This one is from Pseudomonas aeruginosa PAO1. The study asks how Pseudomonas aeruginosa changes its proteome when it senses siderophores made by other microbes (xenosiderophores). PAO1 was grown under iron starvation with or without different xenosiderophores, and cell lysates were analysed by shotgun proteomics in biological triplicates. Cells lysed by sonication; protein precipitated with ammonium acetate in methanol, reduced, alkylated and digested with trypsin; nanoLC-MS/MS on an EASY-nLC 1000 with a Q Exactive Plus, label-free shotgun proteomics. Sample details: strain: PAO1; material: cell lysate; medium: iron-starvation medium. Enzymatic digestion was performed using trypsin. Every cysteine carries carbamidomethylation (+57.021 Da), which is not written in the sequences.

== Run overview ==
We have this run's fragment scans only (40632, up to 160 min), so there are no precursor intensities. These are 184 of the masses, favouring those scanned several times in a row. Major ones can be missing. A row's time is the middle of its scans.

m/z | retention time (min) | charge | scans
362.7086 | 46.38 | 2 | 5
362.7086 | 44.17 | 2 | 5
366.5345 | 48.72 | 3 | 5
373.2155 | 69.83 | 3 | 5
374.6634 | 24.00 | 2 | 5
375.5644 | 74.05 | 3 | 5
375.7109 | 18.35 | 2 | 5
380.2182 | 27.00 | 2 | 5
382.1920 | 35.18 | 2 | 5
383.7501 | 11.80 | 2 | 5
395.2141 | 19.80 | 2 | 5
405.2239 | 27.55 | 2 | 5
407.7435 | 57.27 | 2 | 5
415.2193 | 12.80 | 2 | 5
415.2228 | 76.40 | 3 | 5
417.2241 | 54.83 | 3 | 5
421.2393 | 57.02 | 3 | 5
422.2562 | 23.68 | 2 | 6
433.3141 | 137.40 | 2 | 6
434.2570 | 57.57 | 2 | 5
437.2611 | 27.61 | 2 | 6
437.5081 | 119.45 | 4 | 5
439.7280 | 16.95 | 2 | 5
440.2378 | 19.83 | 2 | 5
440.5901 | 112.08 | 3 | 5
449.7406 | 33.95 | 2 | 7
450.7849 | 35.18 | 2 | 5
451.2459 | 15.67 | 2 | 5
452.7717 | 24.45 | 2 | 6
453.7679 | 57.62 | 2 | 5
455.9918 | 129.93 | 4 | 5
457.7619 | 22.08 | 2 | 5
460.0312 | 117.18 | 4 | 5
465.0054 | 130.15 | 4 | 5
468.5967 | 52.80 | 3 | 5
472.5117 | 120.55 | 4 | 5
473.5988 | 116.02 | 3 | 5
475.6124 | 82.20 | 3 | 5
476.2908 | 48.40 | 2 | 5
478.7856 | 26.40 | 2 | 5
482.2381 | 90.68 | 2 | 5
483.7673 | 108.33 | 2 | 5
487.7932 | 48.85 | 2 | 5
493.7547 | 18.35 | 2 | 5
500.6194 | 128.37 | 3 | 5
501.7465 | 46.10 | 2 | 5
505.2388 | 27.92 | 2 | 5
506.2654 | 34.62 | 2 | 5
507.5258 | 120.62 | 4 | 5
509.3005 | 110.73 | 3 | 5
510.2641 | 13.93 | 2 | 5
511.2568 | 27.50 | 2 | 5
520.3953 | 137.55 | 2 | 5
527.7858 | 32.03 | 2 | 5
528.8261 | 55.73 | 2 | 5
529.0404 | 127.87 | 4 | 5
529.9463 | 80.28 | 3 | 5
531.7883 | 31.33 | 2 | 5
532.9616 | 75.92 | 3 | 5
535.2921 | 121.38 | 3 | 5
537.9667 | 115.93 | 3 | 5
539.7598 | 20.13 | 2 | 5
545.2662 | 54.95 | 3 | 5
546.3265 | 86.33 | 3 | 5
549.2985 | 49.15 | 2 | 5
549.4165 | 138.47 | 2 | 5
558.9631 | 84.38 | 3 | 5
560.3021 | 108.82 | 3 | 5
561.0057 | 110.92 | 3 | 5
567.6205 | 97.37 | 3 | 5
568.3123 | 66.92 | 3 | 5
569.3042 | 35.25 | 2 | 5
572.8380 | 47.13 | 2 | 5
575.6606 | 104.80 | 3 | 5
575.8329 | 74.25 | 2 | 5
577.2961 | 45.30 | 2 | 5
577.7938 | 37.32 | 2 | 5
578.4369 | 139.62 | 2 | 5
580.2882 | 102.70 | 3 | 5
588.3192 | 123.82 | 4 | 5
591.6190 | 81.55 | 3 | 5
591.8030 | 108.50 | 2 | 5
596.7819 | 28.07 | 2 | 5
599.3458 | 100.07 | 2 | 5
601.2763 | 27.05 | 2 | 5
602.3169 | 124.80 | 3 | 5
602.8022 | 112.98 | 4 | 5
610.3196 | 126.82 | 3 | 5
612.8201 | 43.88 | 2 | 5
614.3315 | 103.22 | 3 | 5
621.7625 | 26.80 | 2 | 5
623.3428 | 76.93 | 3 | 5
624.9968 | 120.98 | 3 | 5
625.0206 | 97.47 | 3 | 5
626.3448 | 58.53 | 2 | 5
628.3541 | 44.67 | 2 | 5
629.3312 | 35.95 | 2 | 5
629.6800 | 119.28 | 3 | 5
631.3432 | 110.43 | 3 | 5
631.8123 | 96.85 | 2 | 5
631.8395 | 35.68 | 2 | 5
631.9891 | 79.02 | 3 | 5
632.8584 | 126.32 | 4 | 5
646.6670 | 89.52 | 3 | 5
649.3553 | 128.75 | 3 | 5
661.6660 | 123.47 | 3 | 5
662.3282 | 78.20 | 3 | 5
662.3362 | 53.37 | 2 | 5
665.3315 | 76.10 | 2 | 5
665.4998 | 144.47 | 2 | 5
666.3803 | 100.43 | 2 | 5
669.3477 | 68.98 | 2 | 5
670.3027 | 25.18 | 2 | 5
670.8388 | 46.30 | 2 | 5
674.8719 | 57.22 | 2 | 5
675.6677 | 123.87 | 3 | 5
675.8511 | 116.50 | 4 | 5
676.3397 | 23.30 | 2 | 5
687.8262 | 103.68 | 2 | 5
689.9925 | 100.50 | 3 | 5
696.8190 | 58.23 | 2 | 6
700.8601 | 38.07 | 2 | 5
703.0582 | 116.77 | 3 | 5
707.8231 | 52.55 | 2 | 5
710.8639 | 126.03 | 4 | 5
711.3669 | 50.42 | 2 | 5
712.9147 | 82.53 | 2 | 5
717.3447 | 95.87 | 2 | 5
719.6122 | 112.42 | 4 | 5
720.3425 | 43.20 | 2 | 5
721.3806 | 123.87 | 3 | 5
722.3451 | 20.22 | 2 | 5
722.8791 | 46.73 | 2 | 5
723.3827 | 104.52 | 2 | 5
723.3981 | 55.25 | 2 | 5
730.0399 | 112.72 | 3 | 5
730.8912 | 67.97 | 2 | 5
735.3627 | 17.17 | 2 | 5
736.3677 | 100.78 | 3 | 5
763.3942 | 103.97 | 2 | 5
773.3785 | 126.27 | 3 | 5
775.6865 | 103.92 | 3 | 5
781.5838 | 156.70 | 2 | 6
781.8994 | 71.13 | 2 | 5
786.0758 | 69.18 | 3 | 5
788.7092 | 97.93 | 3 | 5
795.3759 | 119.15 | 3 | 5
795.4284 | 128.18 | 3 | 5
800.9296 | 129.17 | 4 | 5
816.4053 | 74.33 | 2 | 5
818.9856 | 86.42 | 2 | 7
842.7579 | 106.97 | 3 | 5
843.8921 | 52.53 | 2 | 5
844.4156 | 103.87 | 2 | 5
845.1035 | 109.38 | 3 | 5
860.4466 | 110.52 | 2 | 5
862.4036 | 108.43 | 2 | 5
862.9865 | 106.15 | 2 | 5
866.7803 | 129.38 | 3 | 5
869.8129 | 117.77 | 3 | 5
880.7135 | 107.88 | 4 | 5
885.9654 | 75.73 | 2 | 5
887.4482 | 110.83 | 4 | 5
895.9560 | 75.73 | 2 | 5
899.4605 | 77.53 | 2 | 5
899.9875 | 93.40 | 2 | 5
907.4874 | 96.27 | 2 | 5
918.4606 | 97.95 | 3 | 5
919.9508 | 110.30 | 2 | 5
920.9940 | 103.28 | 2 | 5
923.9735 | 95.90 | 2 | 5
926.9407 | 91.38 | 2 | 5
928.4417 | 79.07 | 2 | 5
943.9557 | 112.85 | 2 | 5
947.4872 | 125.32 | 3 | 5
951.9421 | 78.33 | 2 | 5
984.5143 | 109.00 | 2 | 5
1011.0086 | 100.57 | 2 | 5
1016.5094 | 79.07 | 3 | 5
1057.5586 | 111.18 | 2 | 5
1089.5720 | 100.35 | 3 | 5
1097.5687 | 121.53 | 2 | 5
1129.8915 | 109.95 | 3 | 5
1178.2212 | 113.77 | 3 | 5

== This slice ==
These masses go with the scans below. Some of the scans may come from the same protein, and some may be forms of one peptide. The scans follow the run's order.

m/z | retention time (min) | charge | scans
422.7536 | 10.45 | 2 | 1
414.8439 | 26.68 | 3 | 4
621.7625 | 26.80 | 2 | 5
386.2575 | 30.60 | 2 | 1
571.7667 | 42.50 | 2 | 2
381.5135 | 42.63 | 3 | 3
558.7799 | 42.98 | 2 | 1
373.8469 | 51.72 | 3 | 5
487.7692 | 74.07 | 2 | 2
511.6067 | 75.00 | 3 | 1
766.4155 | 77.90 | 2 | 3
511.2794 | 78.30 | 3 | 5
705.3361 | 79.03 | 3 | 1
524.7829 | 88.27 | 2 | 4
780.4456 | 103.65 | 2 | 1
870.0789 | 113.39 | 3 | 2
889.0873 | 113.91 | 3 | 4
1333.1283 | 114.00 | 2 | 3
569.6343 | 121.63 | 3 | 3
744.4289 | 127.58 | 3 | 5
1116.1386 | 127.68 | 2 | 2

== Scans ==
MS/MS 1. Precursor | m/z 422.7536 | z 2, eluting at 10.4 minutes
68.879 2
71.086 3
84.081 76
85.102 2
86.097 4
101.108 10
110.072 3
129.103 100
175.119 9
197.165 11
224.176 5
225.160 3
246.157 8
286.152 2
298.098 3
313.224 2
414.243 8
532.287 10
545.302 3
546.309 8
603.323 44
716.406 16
Ranking: {"KLAGTAQR": "95%"}
From: BPL/LPL catalytic domain-containing protein (PA4286, Q9HWB4)
Assigned peaks: y1 (175.119), y5 (532.287), y6 (603.323), y7 (716.406), b3 (313.224), y2-17 (286.152), b2-18 (224.176), b2-17 (225.160), a1 (101.108), precursor-17^2 (414.243), immonium K-17 (84.081), immonium L/I (86.097)

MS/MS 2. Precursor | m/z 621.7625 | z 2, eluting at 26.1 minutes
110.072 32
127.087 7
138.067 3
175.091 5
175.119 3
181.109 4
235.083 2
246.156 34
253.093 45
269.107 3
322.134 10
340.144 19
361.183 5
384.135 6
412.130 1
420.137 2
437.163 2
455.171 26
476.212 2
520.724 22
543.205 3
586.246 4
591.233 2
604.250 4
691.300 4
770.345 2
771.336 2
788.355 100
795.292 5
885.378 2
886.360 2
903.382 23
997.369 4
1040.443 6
Ranking: {"AMHDPSQDDAR": "99%"}
From: Succinate--CoA ligase [ADP-forming] subunit beta (sucC, P53593)
Assigned peaks: y1 (175.119), y2 (246.156), y3 (361.183), y4 (476.212), y6 (691.300), y7 (788.355), y8 (903.382), y9 (1040.443), y9^2 (520.724), y10^2 (586.246), b3 (340.144), b4 (455.171), b9 (997.369), y7-18 (770.345), y8-18 (885.378), y8-17 (886.360), b3-18 (322.134), b4-18 (437.163), a2 (175.091), int(HD) (253.093), int(MH) (269.107), int(MHD) (384.135), int(PSQDD) (543.205), immonium H (110.072)

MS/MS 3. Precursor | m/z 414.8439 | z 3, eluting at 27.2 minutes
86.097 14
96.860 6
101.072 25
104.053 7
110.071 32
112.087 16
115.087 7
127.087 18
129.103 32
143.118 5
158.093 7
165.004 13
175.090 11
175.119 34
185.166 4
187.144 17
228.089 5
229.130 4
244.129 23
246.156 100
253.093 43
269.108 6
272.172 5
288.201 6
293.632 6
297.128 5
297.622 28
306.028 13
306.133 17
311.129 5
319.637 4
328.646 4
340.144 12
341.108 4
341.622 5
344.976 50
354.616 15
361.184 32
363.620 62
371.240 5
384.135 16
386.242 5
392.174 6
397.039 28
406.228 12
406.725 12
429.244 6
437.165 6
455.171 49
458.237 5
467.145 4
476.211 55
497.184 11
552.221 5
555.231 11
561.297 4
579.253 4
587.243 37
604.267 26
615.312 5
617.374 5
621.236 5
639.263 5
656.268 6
The same neutral mass as scan 2, at another charge. The peaks in common include scan 2's b3, b4, y1, y2, y3 and y4.
Ranking: {"AMHDPSQDDAR": "99%"}
From: Succinate--CoA ligase [ADP-forming] subunit beta (sucC, P53593)
Assigned peaks: y1 (175.119), y2 (246.156), y3 (361.184), y4 (476.211), y5 (604.267), b3 (340.144), b4 (455.171), b4^2 (228.089), b5 (552.221), y1-17 (158.093), y2-17 (229.130), y5-17 (587.243), y5-18^2 (293.632), b4-18 (437.165), b6-18^2 (311.129), a2 (175.090), int(HD) (253.093), int(MH) (269.108), int(MHD) (384.135), immonium Q (101.072), immonium M (104.053), immonium H (110.071), immonium R-17 (112.087)

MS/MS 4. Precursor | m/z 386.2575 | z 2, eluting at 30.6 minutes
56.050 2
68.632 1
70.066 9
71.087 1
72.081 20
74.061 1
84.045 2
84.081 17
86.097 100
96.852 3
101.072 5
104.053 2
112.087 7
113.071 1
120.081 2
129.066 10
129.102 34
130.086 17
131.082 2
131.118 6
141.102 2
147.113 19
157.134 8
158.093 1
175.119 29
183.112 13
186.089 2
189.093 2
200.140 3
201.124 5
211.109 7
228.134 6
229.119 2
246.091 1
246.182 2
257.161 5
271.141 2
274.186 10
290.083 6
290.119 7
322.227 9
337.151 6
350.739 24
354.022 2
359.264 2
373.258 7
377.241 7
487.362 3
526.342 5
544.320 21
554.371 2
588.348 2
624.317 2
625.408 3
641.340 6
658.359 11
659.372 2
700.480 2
Ranking: {"AGGVKLVK": "99%"}
From: Succinate--CoA ligase [ADP-forming] subunit beta (sucC, P53593)
Assigned peaks: y1 (147.113), y2 (246.182), y3 (359.264), y4 (487.362), y6^2 (322.227), y7 (700.480), y7^2 (350.739), b2 (129.066), b3 (186.089), b6 (526.342), b7 (625.408), y1-18 (129.102), y1-17 (130.086), a2 (101.072), a3 (158.093), immonium V (72.081), immonium K-17 (84.081), immonium L/I (86.097)

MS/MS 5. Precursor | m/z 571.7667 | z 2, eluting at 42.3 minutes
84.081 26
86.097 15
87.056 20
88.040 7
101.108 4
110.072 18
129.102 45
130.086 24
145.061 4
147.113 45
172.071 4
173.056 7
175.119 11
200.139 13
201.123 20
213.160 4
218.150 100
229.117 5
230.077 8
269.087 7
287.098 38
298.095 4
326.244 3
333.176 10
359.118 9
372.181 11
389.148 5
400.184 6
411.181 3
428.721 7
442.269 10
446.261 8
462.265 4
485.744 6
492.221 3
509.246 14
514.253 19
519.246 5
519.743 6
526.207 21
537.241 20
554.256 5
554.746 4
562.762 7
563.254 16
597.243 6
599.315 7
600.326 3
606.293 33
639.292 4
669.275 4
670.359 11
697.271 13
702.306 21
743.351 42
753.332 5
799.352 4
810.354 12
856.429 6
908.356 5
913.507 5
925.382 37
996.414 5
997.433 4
Ranking: {"DGNLHCLDAK": "99%"}
From: Succinate--CoA ligase [ADP-forming] subunit beta (sucC, P53593)
Assigned peaks: y1 (147.113), y2 (218.150), y3 (333.176), y4 (446.261), y5 (606.293), y6 (743.351), y6^2 (372.181), y7 (856.429), y7^2 (428.721), y8^2 (485.744), y9^2 (514.253), b2 (173.056), b3 (287.098), b4 (400.184), b5 (537.241), b6 (697.271), b7 (810.354), b8 (925.382), b9 (996.414), y1-18 (129.102), y1-17 (130.086), y2-18 (200.139), y2-17 (201.123), b3-18 (269.087), b8-17 (908.356), a1 (88.040), a2 (145.061), a5 (509.246), a6 (669.275), precursor-18^2 (562.762), precursor-17^2 (563.254), int(GN) (172.071), int(LD) (229.117), int(HC) (298.095), int(CLD) (389.148), int(LHC) (411.181), int(HCLD) (526.207), immonium K-17 (84.081), immonium L/I (86.097), immonium N (87.056), immonium K (101.108), immonium H (110.072)

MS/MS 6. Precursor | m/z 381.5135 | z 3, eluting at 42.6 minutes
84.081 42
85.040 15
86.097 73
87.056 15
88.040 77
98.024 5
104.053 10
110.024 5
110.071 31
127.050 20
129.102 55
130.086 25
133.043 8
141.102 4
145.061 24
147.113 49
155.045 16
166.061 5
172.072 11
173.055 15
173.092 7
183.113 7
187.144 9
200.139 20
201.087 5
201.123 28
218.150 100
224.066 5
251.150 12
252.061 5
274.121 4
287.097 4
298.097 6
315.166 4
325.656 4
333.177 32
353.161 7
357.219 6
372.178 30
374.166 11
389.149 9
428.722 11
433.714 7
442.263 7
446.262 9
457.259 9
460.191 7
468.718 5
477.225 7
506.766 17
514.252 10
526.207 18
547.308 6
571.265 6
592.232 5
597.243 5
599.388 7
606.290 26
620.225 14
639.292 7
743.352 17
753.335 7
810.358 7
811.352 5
The same neutral mass as scan 5, in a different charge state and at about the same time. Shared peaks include scan 5's y2, y3, y4, y5, y6, y6^2, y7^2 and y9^2.
Ranking: {"DGNLHCLDAK": "99%"}
From: Succinate--CoA ligase [ADP-forming] subunit beta (sucC, P53593)
Assigned peaks: y1 (147.113), y2 (218.150), y3 (333.177), y4 (446.262), y5 (606.290), y6 (743.352), y6^2 (372.178), y7^2 (428.722), y9^2 (514.252), b2 (173.055), b3 (287.097), b7 (810.358), y1-18 (129.102), y1-17 (130.086), y2-18 (200.139), y2-17 (201.123), y3-18 (315.166), y8-17^2 (477.225), b2-18 (155.045), a1 (88.040), a2 (145.061), int(GN) (172.072), int(LH) (251.150), int(CL) (274.121), int(HC) (298.097), int(CLD) (389.149), int(HCLD) (526.207), immonium K-17 (84.081), immonium L/I (86.097), immonium N (87.056), immonium H (110.071), immonium C(cam) (133.043)

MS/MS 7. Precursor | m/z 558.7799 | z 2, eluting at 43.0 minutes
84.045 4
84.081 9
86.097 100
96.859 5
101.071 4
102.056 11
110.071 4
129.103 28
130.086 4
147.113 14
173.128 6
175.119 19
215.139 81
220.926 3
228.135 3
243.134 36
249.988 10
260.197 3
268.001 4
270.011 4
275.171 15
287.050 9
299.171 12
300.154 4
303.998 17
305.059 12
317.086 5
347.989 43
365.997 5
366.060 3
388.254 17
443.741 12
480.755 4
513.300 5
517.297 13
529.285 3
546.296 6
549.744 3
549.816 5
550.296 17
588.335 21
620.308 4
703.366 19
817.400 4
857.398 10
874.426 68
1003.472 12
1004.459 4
Ranking: {"LEGNN[Deamidated]AELGAK": "98%"}
From: Succinate--CoA ligase [ADP-forming] subunit beta (sucC, P53593)
Assigned peaks: y1 (147.113), y3 (275.171), y4 (388.254), y5 (517.297), y6 (588.335), y7 (703.366), y8 (817.400), y9 (874.426), y10 (1003.472), b2 (243.134), b3 (300.154), y1-18 (129.103), y1-17 (130.086), y9-17 (857.398), a2 (215.139), immonium E-18 (84.045), immonium K-17 (84.081), immonium L/I (86.097), immonium E (102.056)

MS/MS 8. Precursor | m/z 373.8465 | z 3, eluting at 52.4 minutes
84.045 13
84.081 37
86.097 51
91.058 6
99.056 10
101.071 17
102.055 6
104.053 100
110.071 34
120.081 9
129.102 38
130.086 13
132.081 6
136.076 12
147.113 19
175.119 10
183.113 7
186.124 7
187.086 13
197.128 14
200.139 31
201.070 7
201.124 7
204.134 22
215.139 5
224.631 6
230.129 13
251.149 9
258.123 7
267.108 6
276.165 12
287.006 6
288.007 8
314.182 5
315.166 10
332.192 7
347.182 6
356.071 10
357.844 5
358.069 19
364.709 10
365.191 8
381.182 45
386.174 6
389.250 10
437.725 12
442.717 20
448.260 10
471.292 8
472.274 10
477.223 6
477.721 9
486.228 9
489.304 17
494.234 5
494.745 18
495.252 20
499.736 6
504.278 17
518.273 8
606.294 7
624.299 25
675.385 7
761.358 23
Ranking: {"MNLHEYQGK": "99%"}
From: Succinate--CoA ligase [ADP-forming] subunit beta (sucC, P53593)
Assigned peaks: y1 (147.113), y2 (204.134), y3 (332.192), y4 (495.252), y5 (624.299), y6 (761.358), y6^2 (381.182), y7^2 (437.725), y8^2 (494.745), y1-18 (129.102), y1-17 (130.086), y2-18 (186.124), y3-18 (314.182), y3-17 (315.166), y5-18 (606.294), y8-17^2 (486.228), int(LH) (251.149), int(HE) (267.108), int(NLH) (365.191), int(NLHE) (494.234), immonium E-18 (84.045), immonium K-17 (84.081), immonium L/I (86.097), immonium Q (101.071), immonium E (102.055), immonium M (104.053), immonium H (110.071), immonium Y (136.076)

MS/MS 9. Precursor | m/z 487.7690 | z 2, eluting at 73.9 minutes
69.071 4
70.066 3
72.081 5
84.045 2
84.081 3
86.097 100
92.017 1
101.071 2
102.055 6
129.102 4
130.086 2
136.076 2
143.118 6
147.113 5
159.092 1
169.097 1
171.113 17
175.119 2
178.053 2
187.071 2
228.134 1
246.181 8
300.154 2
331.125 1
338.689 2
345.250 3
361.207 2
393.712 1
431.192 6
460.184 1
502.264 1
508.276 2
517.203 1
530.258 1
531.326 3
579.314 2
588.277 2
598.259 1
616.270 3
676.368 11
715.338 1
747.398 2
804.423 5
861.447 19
Ranking: {"IGGSEWVVK": "99%"}
From: Succinate--CoA ligase [ADP-forming] subunit beta (sucC, P53593)
Assigned peaks: y1 (147.113), y2 (246.181), y3 (345.250), y4 (531.326), y6 (747.398), y7 (804.423), y8 (861.447), b2 (171.113), b3 (228.134), y1-18 (129.102), y1-17 (130.086), y7-18^2 (393.712), a2 (143.118), int(GGSE) (331.125), int(GSEW) (460.184), immonium V (72.081), immonium E-18 (84.045), immonium K-17 (84.081), immonium L/I (86.097), immonium E (102.055), immonium W (159.092)

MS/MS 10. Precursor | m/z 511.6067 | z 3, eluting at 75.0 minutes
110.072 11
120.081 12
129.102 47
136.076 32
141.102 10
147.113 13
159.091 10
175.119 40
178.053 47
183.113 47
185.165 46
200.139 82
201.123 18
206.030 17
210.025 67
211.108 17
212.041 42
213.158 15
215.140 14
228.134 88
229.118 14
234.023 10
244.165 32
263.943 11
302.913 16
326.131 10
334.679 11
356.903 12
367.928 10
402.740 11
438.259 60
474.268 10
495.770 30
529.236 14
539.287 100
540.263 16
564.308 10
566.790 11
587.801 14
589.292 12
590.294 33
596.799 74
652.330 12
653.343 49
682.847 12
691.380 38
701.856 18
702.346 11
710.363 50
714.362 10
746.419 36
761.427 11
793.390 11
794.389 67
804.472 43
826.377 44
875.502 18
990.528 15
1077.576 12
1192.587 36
Ranking: {"INIDSN[Deamidated]ALYRQPK": "99%"}
From: Succinate--CoA ligase [ADP-forming] subunit beta (sucC, P53593)
Assigned peaks: y1 (147.113), y2 (244.165), y5 (691.380), y6 (804.472), y6^2 (402.740), y7 (875.502), y7^2 (438.259), y8 (990.528), y8^2 (495.770), y9 (1077.576), y9^2 (539.287), y10 (1192.587), y10^2 (596.799), y11^2 (653.343), y12^2 (710.363), b2 (228.134), y1-18 (129.102), y10-18^2 (587.801), y12-17^2 (701.856), b2-17 (211.108), a2 (200.139), int(ID-28) (201.123), int(ID) (229.118), immonium Y (136.076)

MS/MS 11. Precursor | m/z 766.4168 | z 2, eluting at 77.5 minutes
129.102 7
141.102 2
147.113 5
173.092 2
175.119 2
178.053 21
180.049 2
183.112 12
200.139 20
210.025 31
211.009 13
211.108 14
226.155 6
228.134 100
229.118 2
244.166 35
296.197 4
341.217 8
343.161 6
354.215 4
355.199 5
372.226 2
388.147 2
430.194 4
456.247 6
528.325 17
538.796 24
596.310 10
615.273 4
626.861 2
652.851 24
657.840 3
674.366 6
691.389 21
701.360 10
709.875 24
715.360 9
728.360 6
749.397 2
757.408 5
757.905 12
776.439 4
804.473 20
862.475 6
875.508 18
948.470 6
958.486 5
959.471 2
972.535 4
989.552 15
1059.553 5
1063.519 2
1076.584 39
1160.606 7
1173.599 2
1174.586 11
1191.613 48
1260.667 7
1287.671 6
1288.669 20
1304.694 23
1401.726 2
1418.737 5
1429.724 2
Compared with scan 10, this peptide measures about 0.98 Da lighter. Shared peaks include that scan's b2, y1, y2, y5, y6 and y7. Moved by the same mass, divided by the ion's charge: that scan's y8 to 989.552, y9 to 1076.584, y9^2 to 538.796, y10 to 1191.613, y10^2 to 596.310.
Ranking: {"INIDSNALYRQPK": "99%"}
From: Succinate--CoA ligase [ADP-forming] subunit beta (sucC, P53593)
Assigned peaks: y1 (147.113), y2 (244.166), y3 (372.226), y4 (528.325), y5 (691.389), y6 (804.473), y7 (875.508), y8 (989.552), y9 (1076.584), y9^2 (538.796), y10 (1191.613), y10^2 (596.310), y11 (1304.694), y11^2 (652.851), y12 (1418.737), y12^2 (709.875), b2 (228.134), b3 (341.217), b4 (456.247), b7 (728.360), b10 (1160.606), b11 (1288.669), y1-18 (129.102), y2-18 (226.155), y3-18 (354.215), y3-17 (355.199), y5-17 (674.366), y8-17 (972.535), y9-17 (1059.553), y10-18 (1173.599), y10-17 (1174.586), y11-17 (1287.671), y12-17^2 (701.360), b2-17 (211.108), a2 (200.139), a11 (1260.667), precursor-18^2 (757.408), precursor-17^2 (757.905), int(ID) (229.118), int(NID) (343.161), int(DSNA) (388.147), int(NIDS) (430.194)

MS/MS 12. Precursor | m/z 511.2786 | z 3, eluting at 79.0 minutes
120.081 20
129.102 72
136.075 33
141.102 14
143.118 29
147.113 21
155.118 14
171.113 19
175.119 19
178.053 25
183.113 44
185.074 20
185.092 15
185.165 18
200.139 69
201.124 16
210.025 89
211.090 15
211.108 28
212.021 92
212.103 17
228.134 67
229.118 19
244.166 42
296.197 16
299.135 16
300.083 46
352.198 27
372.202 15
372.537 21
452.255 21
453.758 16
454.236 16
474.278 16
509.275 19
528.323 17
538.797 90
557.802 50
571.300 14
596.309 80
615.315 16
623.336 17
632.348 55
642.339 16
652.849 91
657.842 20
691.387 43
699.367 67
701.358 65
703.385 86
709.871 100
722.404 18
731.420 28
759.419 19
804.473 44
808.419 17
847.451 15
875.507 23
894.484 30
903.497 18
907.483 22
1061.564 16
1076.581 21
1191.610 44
Same neutral mass as scan 11, in a different charge state. Recurring here: scan 11's y6, y7, y9, y9^2, y10, y10^2, y11^2 and y12^2.
Ranking: {"INIDSNALYRQPK": "99%"}
From: Succinate--CoA ligase [ADP-forming] subunit beta (sucC, P53593)
Assigned peaks: y1 (147.113), y2 (244.166), y4 (528.323), y5 (691.387), y6 (804.473), y7 (875.507), y9 (1076.581), y9^2 (538.797), y10 (1191.610), y10^2 (596.309), y11^2 (652.849), y12^2 (709.871), b2 (228.134), y1-18 (129.102), y12-17^2 (701.358), b2-17 (211.108), a2 (200.139), int(ID-28) (201.124), int(ID) (229.118), immonium Y (136.075)

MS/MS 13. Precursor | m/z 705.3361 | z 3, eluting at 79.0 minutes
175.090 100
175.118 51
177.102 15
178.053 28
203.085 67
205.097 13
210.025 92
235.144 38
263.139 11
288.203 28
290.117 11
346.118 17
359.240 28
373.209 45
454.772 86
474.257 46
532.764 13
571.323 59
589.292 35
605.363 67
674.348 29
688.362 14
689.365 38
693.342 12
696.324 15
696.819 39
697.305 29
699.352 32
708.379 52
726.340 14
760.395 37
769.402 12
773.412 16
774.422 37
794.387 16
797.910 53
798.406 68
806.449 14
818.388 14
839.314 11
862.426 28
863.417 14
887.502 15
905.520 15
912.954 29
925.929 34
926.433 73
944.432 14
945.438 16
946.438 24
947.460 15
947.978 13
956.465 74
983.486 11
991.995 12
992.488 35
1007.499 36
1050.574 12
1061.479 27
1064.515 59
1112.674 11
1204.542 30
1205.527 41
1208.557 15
Ranking: {"MASTEGGVDIEKVAHDTPEK": "90%"}
From: Succinate--CoA ligase [ADP-forming] subunit beta (sucC, P53593)
Assigned peaks: y3 (373.209), y4 (474.257), y5 (589.292), y6 (726.340), y14^2 (769.402), y15^2 (797.910), y16^2 (862.426), y17^2 (912.954), y18^2 (956.465), y19^2 (991.995), b2 (203.085), b3 (290.117), y9-17 (1007.499), y14-18^2 (760.395), y18-18^2 (947.460), y19-17^2 (983.486), a2 (175.090), y15^2 M+1 (798.406)

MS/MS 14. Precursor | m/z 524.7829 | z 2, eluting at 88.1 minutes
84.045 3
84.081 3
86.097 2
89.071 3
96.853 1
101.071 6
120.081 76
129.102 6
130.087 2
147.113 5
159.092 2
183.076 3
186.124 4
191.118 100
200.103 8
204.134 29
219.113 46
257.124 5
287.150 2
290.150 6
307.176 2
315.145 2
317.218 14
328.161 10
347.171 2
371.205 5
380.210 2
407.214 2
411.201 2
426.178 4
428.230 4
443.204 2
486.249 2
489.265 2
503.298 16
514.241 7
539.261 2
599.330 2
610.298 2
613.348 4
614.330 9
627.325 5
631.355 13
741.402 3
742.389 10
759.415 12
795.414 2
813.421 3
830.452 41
Ranking: {"AFAQQWLGK": "99%"}
From: Succinate--CoA ligase [ADP-forming] subunit beta (sucC, P53593)
Assigned peaks: y1 (147.113), y2 (204.134), y3 (317.218), y4 (503.298), y5 (631.355), y6 (759.415), y6^2 (380.210), y7 (830.452), y8^2 (489.265), b2 (219.113), b3 (290.150), y1-18 (129.102), y1-17 (130.087), y2-18 (186.124), y5-17 (614.330), y6-17 (742.389), y7-17 (813.421), y7-17^2 (407.214), a2 (191.118), int(AQ) (200.103), int(QQ) (257.124), int(QW-28) (287.150), int(QW) (315.145), int(AQQ) (328.161), int(FAQ) (347.171), int(QWL) (428.230), int(QQW) (443.204), int(AQQW) (514.241), immonium Q-17 (84.045), immonium K-17 (84.081), immonium L/I (86.097), immonium Q (101.071), immonium F (120.081), immonium W (159.092)

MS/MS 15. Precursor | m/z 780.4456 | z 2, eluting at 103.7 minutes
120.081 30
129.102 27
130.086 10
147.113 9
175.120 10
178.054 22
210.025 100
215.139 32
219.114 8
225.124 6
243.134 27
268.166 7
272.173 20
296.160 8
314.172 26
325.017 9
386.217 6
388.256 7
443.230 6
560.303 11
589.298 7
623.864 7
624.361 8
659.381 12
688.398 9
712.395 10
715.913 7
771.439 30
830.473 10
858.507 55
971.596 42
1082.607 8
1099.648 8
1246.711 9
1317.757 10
Ranking: {"ELAFQLGLKGDQIK": "99%"}
From: Succinate--CoA ligase [ADP-forming] subunit beta (sucC, P53593)
Assigned peaks: y1 (147.113), y3 (388.256), y5 (560.303), y6 (688.398), y8 (858.507), y9 (971.596), y10 (1099.648), y11 (1246.711), y11^2 (623.864), y12 (1317.757), y12^2 (659.381), b2 (243.134), b3 (314.172), b5 (589.298), y1-18 (129.102), y1-17 (130.086), b2-18 (225.124), b3-18 (296.160), b4-18 (443.230), a2 (215.139), precursor-18^2 (771.439), int(AF) (219.114), immonium F (120.081), y11^2 M+1 (624.361)

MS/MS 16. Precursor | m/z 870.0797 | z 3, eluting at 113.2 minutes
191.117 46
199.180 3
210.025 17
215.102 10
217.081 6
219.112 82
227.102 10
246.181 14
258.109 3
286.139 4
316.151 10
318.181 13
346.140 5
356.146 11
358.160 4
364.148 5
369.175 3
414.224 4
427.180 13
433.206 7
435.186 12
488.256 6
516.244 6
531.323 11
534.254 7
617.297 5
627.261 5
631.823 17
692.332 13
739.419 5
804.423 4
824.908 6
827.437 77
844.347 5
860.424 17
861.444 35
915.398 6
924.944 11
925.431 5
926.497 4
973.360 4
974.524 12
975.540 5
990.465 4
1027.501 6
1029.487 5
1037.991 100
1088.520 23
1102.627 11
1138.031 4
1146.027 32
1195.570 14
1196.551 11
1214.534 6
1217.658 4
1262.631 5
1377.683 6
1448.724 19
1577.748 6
Compared with scan 9, this peptide measures about 1633.69 Da heavier. The peaks in common include scan 9's y2, y4, y7 and y8.
Ranking: {"FAVDTPEEAAEACDKIGGSEWVVK": "99%"}
From: Succinate--CoA ligase [ADP-forming] subunit beta (sucC, P53593)
Assigned peaks: y2 (246.181), y4 (531.323), y7 (804.423), y8 (861.444), y9 (974.524), y10 (1102.627), y11 (1217.658), y12 (1377.683), y13 (1448.724), y14 (1577.748), y15^2 (824.908), y16^2 (860.424), y17^2 (924.944), y19^2 (1037.991), y20^2 (1088.520), y21^2 (1146.027), y22^2 (1195.570), b2 (219.112), b3 (318.181), b4 (433.206), b5 (534.254), y19-17^2 (1029.487), b5-18 (516.244), a2 (191.117), int(VD) (215.102), int(DT) (217.081), int(PE) (227.102), int(AVD) (286.139), int(VDT) (316.151), int(PEE) (356.146), int(PEEA) (427.180), int(PEEAAE) (627.261)

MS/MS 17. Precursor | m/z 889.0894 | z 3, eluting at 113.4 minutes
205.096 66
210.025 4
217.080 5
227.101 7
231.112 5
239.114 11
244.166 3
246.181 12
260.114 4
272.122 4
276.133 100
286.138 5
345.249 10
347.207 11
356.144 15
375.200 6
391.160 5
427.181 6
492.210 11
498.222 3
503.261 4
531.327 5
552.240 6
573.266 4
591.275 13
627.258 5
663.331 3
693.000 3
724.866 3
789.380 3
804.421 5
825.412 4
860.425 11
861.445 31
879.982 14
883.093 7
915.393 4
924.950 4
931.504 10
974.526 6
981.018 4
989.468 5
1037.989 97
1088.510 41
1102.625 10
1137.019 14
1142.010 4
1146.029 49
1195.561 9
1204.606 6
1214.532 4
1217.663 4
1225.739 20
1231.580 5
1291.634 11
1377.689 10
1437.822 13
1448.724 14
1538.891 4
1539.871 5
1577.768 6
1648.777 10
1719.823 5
Against scan 16, this peptide measures about 57.03 Da heavier. Shared peaks include scan 16's y12, y13, y14, y16^2, y17^2, y19^2, y21^2 and y22^2. Moved by the same mass: scan 16's b2 to 276.133 (b3 here), b3 to 375.200 (b4 here), b5 to 591.275 (b6 here).
Ranking: {"GFAVDTPEEAAEACDKIGGSEWVVK": "99%"}
From: Succinate--CoA ligase [ADP-forming] subunit beta (sucC, P53593)
Assigned peaks: y2 (246.181), y3 (345.249), y4 (531.327), y7 (804.421), y8 (861.445), y9 (974.526), y10 (1102.625), y11 (1217.663), y12 (1377.689), y13 (1448.724), y13^2 (724.866), y14 (1577.768), y14^2 (789.380), y15 (1648.777), y16 (1719.823), y16^2 (860.425), y17^2 (924.950), y18^2 (989.468), y19^2 (1037.989), y21^2 (1146.029), y22^2 (1195.561), b2 (205.096), b3 (276.133), b4 (375.200), b6 (591.275), b11 (1088.510), y21-18^2 (1137.019), b6-18 (573.266), a4 (347.207), precursor-18^3 (883.093), int(DT) (217.080), int(PE) (227.101), int(EAA) (272.122), int(AVD) (286.138), int(PEE) (356.144), int(PEEA) (427.181), int(PEEAA) (498.222), int(PEEAAE) (627.258)

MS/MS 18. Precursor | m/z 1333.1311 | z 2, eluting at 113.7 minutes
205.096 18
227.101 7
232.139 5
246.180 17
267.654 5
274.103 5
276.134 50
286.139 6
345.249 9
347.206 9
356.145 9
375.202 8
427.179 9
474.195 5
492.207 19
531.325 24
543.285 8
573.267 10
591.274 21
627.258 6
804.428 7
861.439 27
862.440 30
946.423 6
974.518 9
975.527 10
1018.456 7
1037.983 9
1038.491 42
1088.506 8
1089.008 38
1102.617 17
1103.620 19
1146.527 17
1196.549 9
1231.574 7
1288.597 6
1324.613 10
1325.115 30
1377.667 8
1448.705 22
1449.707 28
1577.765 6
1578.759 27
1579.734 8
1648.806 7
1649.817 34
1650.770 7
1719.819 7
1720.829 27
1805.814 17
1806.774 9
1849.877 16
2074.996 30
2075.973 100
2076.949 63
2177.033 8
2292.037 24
The same neutral mass as scan 17, at another charge and at about the same time. Shared peaks include that scan's y9, y10, y12, y13, y14, y15, y16 and y19^2.
Ranking: {"GFAVDTPEEAAEACDKIGGSEWVVK": "99%"}
From: Succinate--CoA ligase [ADP-forming] subunit beta (sucC, P53593)
Assigned peaks: y2 (246.180), y3 (345.249), y4 (531.325), y7 (804.428), y8 (861.439), y9 (974.518), y10 (1102.617), y12 (1377.667), y13 (1448.705), y14 (1577.765), y15 (1648.806), y16 (1719.819), y19 (2074.996), y19^2 (1037.983), b2 (205.096), b3 (276.134), b4 (375.202), b6 (591.274), b9 (946.423), b11 (1088.506), b6-18 (573.267), a4 (347.206), precursor-17^2 (1324.613), int(GSE) (274.103), int(AVD) (286.139), int(PEE) (356.145), int(PEEA) (427.179), int(PEEAAE) (627.258), y9 M+1 (975.527), y10 M+1 (1103.620), precursor-17^2 M+1 (1325.115), y13 M+1 (1449.707)

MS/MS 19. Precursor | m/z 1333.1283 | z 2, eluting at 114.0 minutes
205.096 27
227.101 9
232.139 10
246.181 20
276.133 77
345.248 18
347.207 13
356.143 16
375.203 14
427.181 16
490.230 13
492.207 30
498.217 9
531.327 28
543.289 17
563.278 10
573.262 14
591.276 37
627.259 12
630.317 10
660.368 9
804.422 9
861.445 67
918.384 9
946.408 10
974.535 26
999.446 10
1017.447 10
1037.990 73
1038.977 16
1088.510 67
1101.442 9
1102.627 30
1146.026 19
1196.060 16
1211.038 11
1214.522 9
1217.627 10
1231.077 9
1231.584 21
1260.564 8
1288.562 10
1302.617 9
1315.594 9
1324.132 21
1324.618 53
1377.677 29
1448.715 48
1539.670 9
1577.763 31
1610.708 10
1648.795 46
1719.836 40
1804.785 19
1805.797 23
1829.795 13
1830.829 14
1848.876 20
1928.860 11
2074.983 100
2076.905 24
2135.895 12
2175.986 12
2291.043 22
Same neutral mass as scan 17, at another charge. Shared peaks include that scan's y10, y12, y13, y14, y15, y16, y19^2 and y21^2.
Ranking: {"GFAVDTPEEAAEACDKIGGSEWVVK": "99%"}
From: Succinate--CoA ligase [ADP-forming] subunit beta (sucC, P53593)
Assigned peaks: y2 (246.181), y3 (345.248), y4 (531.327), y5 (660.368), y7 (804.422), y8 (861.445), y9 (974.535), y10 (1102.627), y12 (1377.677), y13 (1448.715), y14 (1577.763), y15 (1648.795), y16 (1719.836), y17 (1848.876), y19 (2074.983), y19^2 (1037.990), y21 (2291.043), y21^2 (1146.026), y23^2 (1231.077), b2 (205.096), b3 (276.133), b4 (375.203), b5 (490.230), b6 (591.276), b9 (946.408), b10 (1017.447), b13 (1288.562), b17 (1804.785), b6-18 (573.262), b10-18 (999.446), a4 (347.207), a6 (563.278), a13 (1260.564), precursor-18^2 (1324.132), precursor-17^2 (1324.618), int(PE) (227.101), int(PEE) (356.143), int(PEEA) (427.181), int(PEEAA) (498.217), int(PEEAAE) (627.259), y23^2 M+1 (1231.584), b17 M+1 (1805.797)

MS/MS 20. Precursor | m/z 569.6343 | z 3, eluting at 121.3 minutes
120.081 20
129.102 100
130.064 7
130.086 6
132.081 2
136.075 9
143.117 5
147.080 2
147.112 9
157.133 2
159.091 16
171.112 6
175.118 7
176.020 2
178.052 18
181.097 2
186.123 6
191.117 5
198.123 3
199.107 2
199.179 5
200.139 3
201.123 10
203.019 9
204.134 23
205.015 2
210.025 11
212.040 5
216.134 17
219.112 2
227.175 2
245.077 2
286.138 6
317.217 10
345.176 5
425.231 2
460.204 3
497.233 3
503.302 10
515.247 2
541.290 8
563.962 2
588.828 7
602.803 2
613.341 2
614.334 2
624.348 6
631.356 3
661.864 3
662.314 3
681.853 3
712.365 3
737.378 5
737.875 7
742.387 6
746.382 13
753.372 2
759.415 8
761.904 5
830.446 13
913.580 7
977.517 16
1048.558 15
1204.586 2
Against scan 14, the neutral mass is about 658.33 Da heavier. The peaks in common include scan 14's y1, y2, y3, y4, y5, y6 and y7.
Ranking: {"SKEDAKAFAQQWLGK": "99%"}
From: Succinate--CoA ligase [ADP-forming] subunit beta (sucC, P53593)
Assigned peaks: y1 (147.112), y2 (204.134), y3 (317.217), y4 (503.302), y5 (631.356), y6 (759.415), y7 (830.446), y8 (977.517), y9 (1048.558), y10^2 (588.828), y11^2 (624.348), y12^2 (681.853), y13^2 (746.382), b2 (216.134), b3 (345.176), b4 (460.204), b11 (1204.586), b11^2 (602.803), y1-18 (129.102), y1-17 (130.086), y2-18 (186.123), y5-17 (614.334), y6-17 (742.387), y13-18^2 (737.378), y13-17^2 (737.875), b2-18 (198.123), b2-17 (199.107), b7-18 (712.365), precursor-17^3 (563.962), int(LG-28) (143.117), int(LG) (171.112), int(AF-28) (191.117), int(AK) (200.139), int(AF) (219.112), int(ED) (245.077), immonium F (120.081), immonium W (159.091)

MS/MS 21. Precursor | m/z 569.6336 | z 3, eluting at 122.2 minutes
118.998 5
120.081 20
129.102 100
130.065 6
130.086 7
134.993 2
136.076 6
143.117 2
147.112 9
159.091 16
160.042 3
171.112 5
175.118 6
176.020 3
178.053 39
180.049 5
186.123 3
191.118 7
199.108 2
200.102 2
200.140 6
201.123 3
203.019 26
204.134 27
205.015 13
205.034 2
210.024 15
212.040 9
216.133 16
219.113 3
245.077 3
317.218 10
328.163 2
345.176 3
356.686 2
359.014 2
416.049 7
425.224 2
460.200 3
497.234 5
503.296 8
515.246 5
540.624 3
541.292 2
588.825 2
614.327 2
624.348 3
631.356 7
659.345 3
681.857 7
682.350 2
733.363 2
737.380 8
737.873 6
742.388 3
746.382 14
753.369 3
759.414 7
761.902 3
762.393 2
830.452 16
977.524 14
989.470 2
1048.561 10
The same precursor as scan 20. Shared peaks include that scan's y6, y7, y8, y9, y10^2, y11^2, y12^2 and y13^2.
Ranking: {"SKEDAKAFAQQWLGK": "99%"}
From: Succinate--CoA ligase [ADP-forming] subunit beta (sucC, P53593)
Assigned peaks: y1 (147.112), y2 (204.134), y3 (317.218), y4 (503.296), y5 (631.356), y6 (759.414), y7 (830.452), y8 (977.524), y9 (1048.561), y10^2 (588.825), y11^2 (624.348), y12^2 (681.857), y13^2 (746.382), y14^3 (540.624), b2 (216.133), b3 (345.176), b4 (460.200), y1-18 (129.102), y1-17 (130.086), y2-18 (186.123), y5-17 (614.327), y6-17 (742.388), y13-18^2 (737.380), y13-17^2 (737.873), b2-17 (199.108), b7-18^2 (356.686), int(LG-28) (143.117), int(LG) (171.112), int(AF-28) (191.118), int(AQ) (200.102), int(AK) (200.140), int(AF) (219.113), int(ED) (245.077), int(AQQ) (328.163), immonium F (120.081), immonium W (159.091)

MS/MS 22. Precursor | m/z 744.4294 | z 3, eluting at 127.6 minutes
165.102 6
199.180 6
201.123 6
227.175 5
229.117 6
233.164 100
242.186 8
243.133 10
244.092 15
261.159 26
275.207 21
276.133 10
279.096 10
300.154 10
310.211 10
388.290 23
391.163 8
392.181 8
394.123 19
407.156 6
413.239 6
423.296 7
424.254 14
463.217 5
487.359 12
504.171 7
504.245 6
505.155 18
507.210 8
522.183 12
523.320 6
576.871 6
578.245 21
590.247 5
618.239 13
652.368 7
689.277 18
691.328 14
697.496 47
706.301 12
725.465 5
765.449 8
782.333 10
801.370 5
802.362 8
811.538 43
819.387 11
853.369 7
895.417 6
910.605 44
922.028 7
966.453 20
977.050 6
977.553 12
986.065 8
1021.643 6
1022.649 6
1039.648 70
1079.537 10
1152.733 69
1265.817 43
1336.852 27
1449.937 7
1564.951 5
Ranking: {"LFQDYDLALLEVNPLVIKK": "99%"}
From: Succinate--CoA ligase [ADP-forming] subunit beta (sucC, P53593)
Assigned peaks: y2 (275.207), y3 (388.290), y4 (487.359), y6 (697.496), y7 (811.538), y8 (910.605), y9 (1039.648), y10 (1152.733), y10^2 (576.871), y11 (1265.817), y12 (1336.852), y13 (1449.937), y13^2 (725.465), y14 (1564.951), y16^2 (922.028), y17^2 (986.065), b2 (261.159), b4 (504.245), b6 (782.333), b7 (895.417), b8 (966.453), b9 (1079.537), y9-18 (1021.643), y17-18^2 (977.050), y17-17^2 (977.553), a2 (233.164), int(LL-28) (199.180), int(DL-28) (201.123), int(LL) (227.175), int(DL) (229.117), int(IK) (242.186), int(LE) (243.133), int(QD) (244.092), int(FQ) (276.133), int(DY) (279.096), int(DLA) (300.154), int(PLV) (310.211), int(FQD) (391.163), int(YDL) (392.181), int(DYD) (394.123), int(QDY) (407.156), int(DLAL) (413.239), int(PLVI) (423.296), int(VNPL) (424.254), int(YDLA) (463.217), int(DYDL) (507.210), int(QDYD) (522.183), y9-18 M+1 (1022.649)

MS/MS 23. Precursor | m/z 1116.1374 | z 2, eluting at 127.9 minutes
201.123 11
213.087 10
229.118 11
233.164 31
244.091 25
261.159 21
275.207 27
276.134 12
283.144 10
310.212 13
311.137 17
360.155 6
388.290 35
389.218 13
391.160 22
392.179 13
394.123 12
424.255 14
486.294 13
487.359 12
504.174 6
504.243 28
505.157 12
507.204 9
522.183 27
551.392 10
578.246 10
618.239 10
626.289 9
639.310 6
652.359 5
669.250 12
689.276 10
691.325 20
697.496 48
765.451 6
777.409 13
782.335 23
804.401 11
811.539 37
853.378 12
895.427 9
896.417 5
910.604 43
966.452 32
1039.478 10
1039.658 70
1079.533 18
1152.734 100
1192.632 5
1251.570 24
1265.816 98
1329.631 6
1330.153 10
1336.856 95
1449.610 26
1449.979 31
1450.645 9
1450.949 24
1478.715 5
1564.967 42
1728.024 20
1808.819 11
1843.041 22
The same neutral mass as scan 22, at another charge and at about the same time. The peaks in common include that scan's y6, y7, y8, y9, y10, y11, y12 and y14.
Ranking: {"LFQDYDLALLEVNPLVIKK": "99%"}
From: Succinate--CoA ligase [ADP-forming] subunit beta (sucC, P53593)
Assigned peaks: y2 (275.207), y3 (388.290), y4 (487.359), y6 (697.496), y7 (811.539), y8 (910.604), y9 (1039.658), y10 (1152.734), y11 (1265.816), y12 (1336.856), y14 (1564.967), y15 (1728.024), y16 (1843.041), b2 (261.159), b3 (389.218), b4 (504.243), b6 (782.335), b7 (895.427), b8 (966.452), b9 (1079.533), b10 (1192.632), a2 (233.164), int(DL-28) (201.123), int(DL) (229.118), int(QD) (244.091), int(FQ) (276.134), int(PLV) (310.212), int(FQD) (391.160), int(YDL) (392.179), int(DYD) (394.123), int(VNPL) (424.255), int(DYDL) (507.204), int(QDYD) (522.183), int(PLVIK) (551.392)

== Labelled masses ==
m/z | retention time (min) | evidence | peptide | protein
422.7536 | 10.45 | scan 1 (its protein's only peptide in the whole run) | KLAGTAQR | BPL/LPL catalytic domain-containing protein (Q9HWB4) (rests on one peptide)
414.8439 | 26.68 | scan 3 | AMHDPSQDDAR | sucC
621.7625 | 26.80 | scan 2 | AMHDPSQDDAR | sucC
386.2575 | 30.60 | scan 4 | AGGVKLVK | sucC
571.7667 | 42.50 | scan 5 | DGNLHCLDAK | sucC
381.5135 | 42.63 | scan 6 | DGNLHCLDAK | sucC
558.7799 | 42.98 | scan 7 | LEGNN[Deamidated]AELGAK | sucC
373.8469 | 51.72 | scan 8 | MNLHEYQGK | sucC
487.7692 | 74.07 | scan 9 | IGGSEWVVK | sucC
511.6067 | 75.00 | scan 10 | INIDSN[Deamidated]ALYRQPK | sucC
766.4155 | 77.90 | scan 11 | INIDSNALYRQPK | sucC
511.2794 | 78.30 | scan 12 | INIDSNALYRQPK | sucC
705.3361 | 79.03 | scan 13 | MASTEGGVDIEKVAHDTPEK | sucC
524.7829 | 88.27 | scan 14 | AFAQQWLGK | sucC
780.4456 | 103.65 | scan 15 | ELAFQLGLKGDQIK | sucC
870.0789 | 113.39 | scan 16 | FAVDTPEEAAEACDKIGGSEWVVK | sucC
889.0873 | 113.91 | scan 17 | GFAVDTPEEAAEACDKIGGSEWVVK | sucC
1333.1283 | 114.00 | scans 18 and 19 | GFAVDTPEEAAEACDKIGGSEWVVK | sucC
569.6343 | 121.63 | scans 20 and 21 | SKEDAKAFAQQWLGK | sucC
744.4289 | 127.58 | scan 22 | LFQDYDLALLEVNPLVIKK | sucC
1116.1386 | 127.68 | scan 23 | LFQDYDLALLEVNPLVIKK | sucC

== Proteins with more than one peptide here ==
- Scans 2, 3, 4, 5, 6, 7, 8, 9, 10, 11, 12, 13, 14, 15, 16, 17, 18, 19, 20, 21, 22 and 23: 14 peptides of Succinate--CoA ligase [ADP-forming] subunit beta (sucC, P53593). These scans cover residues 1-9, 22-46, 57-79, 124-143, 162-175, 187-228, 231-241 and 349-359 of its 388 residues.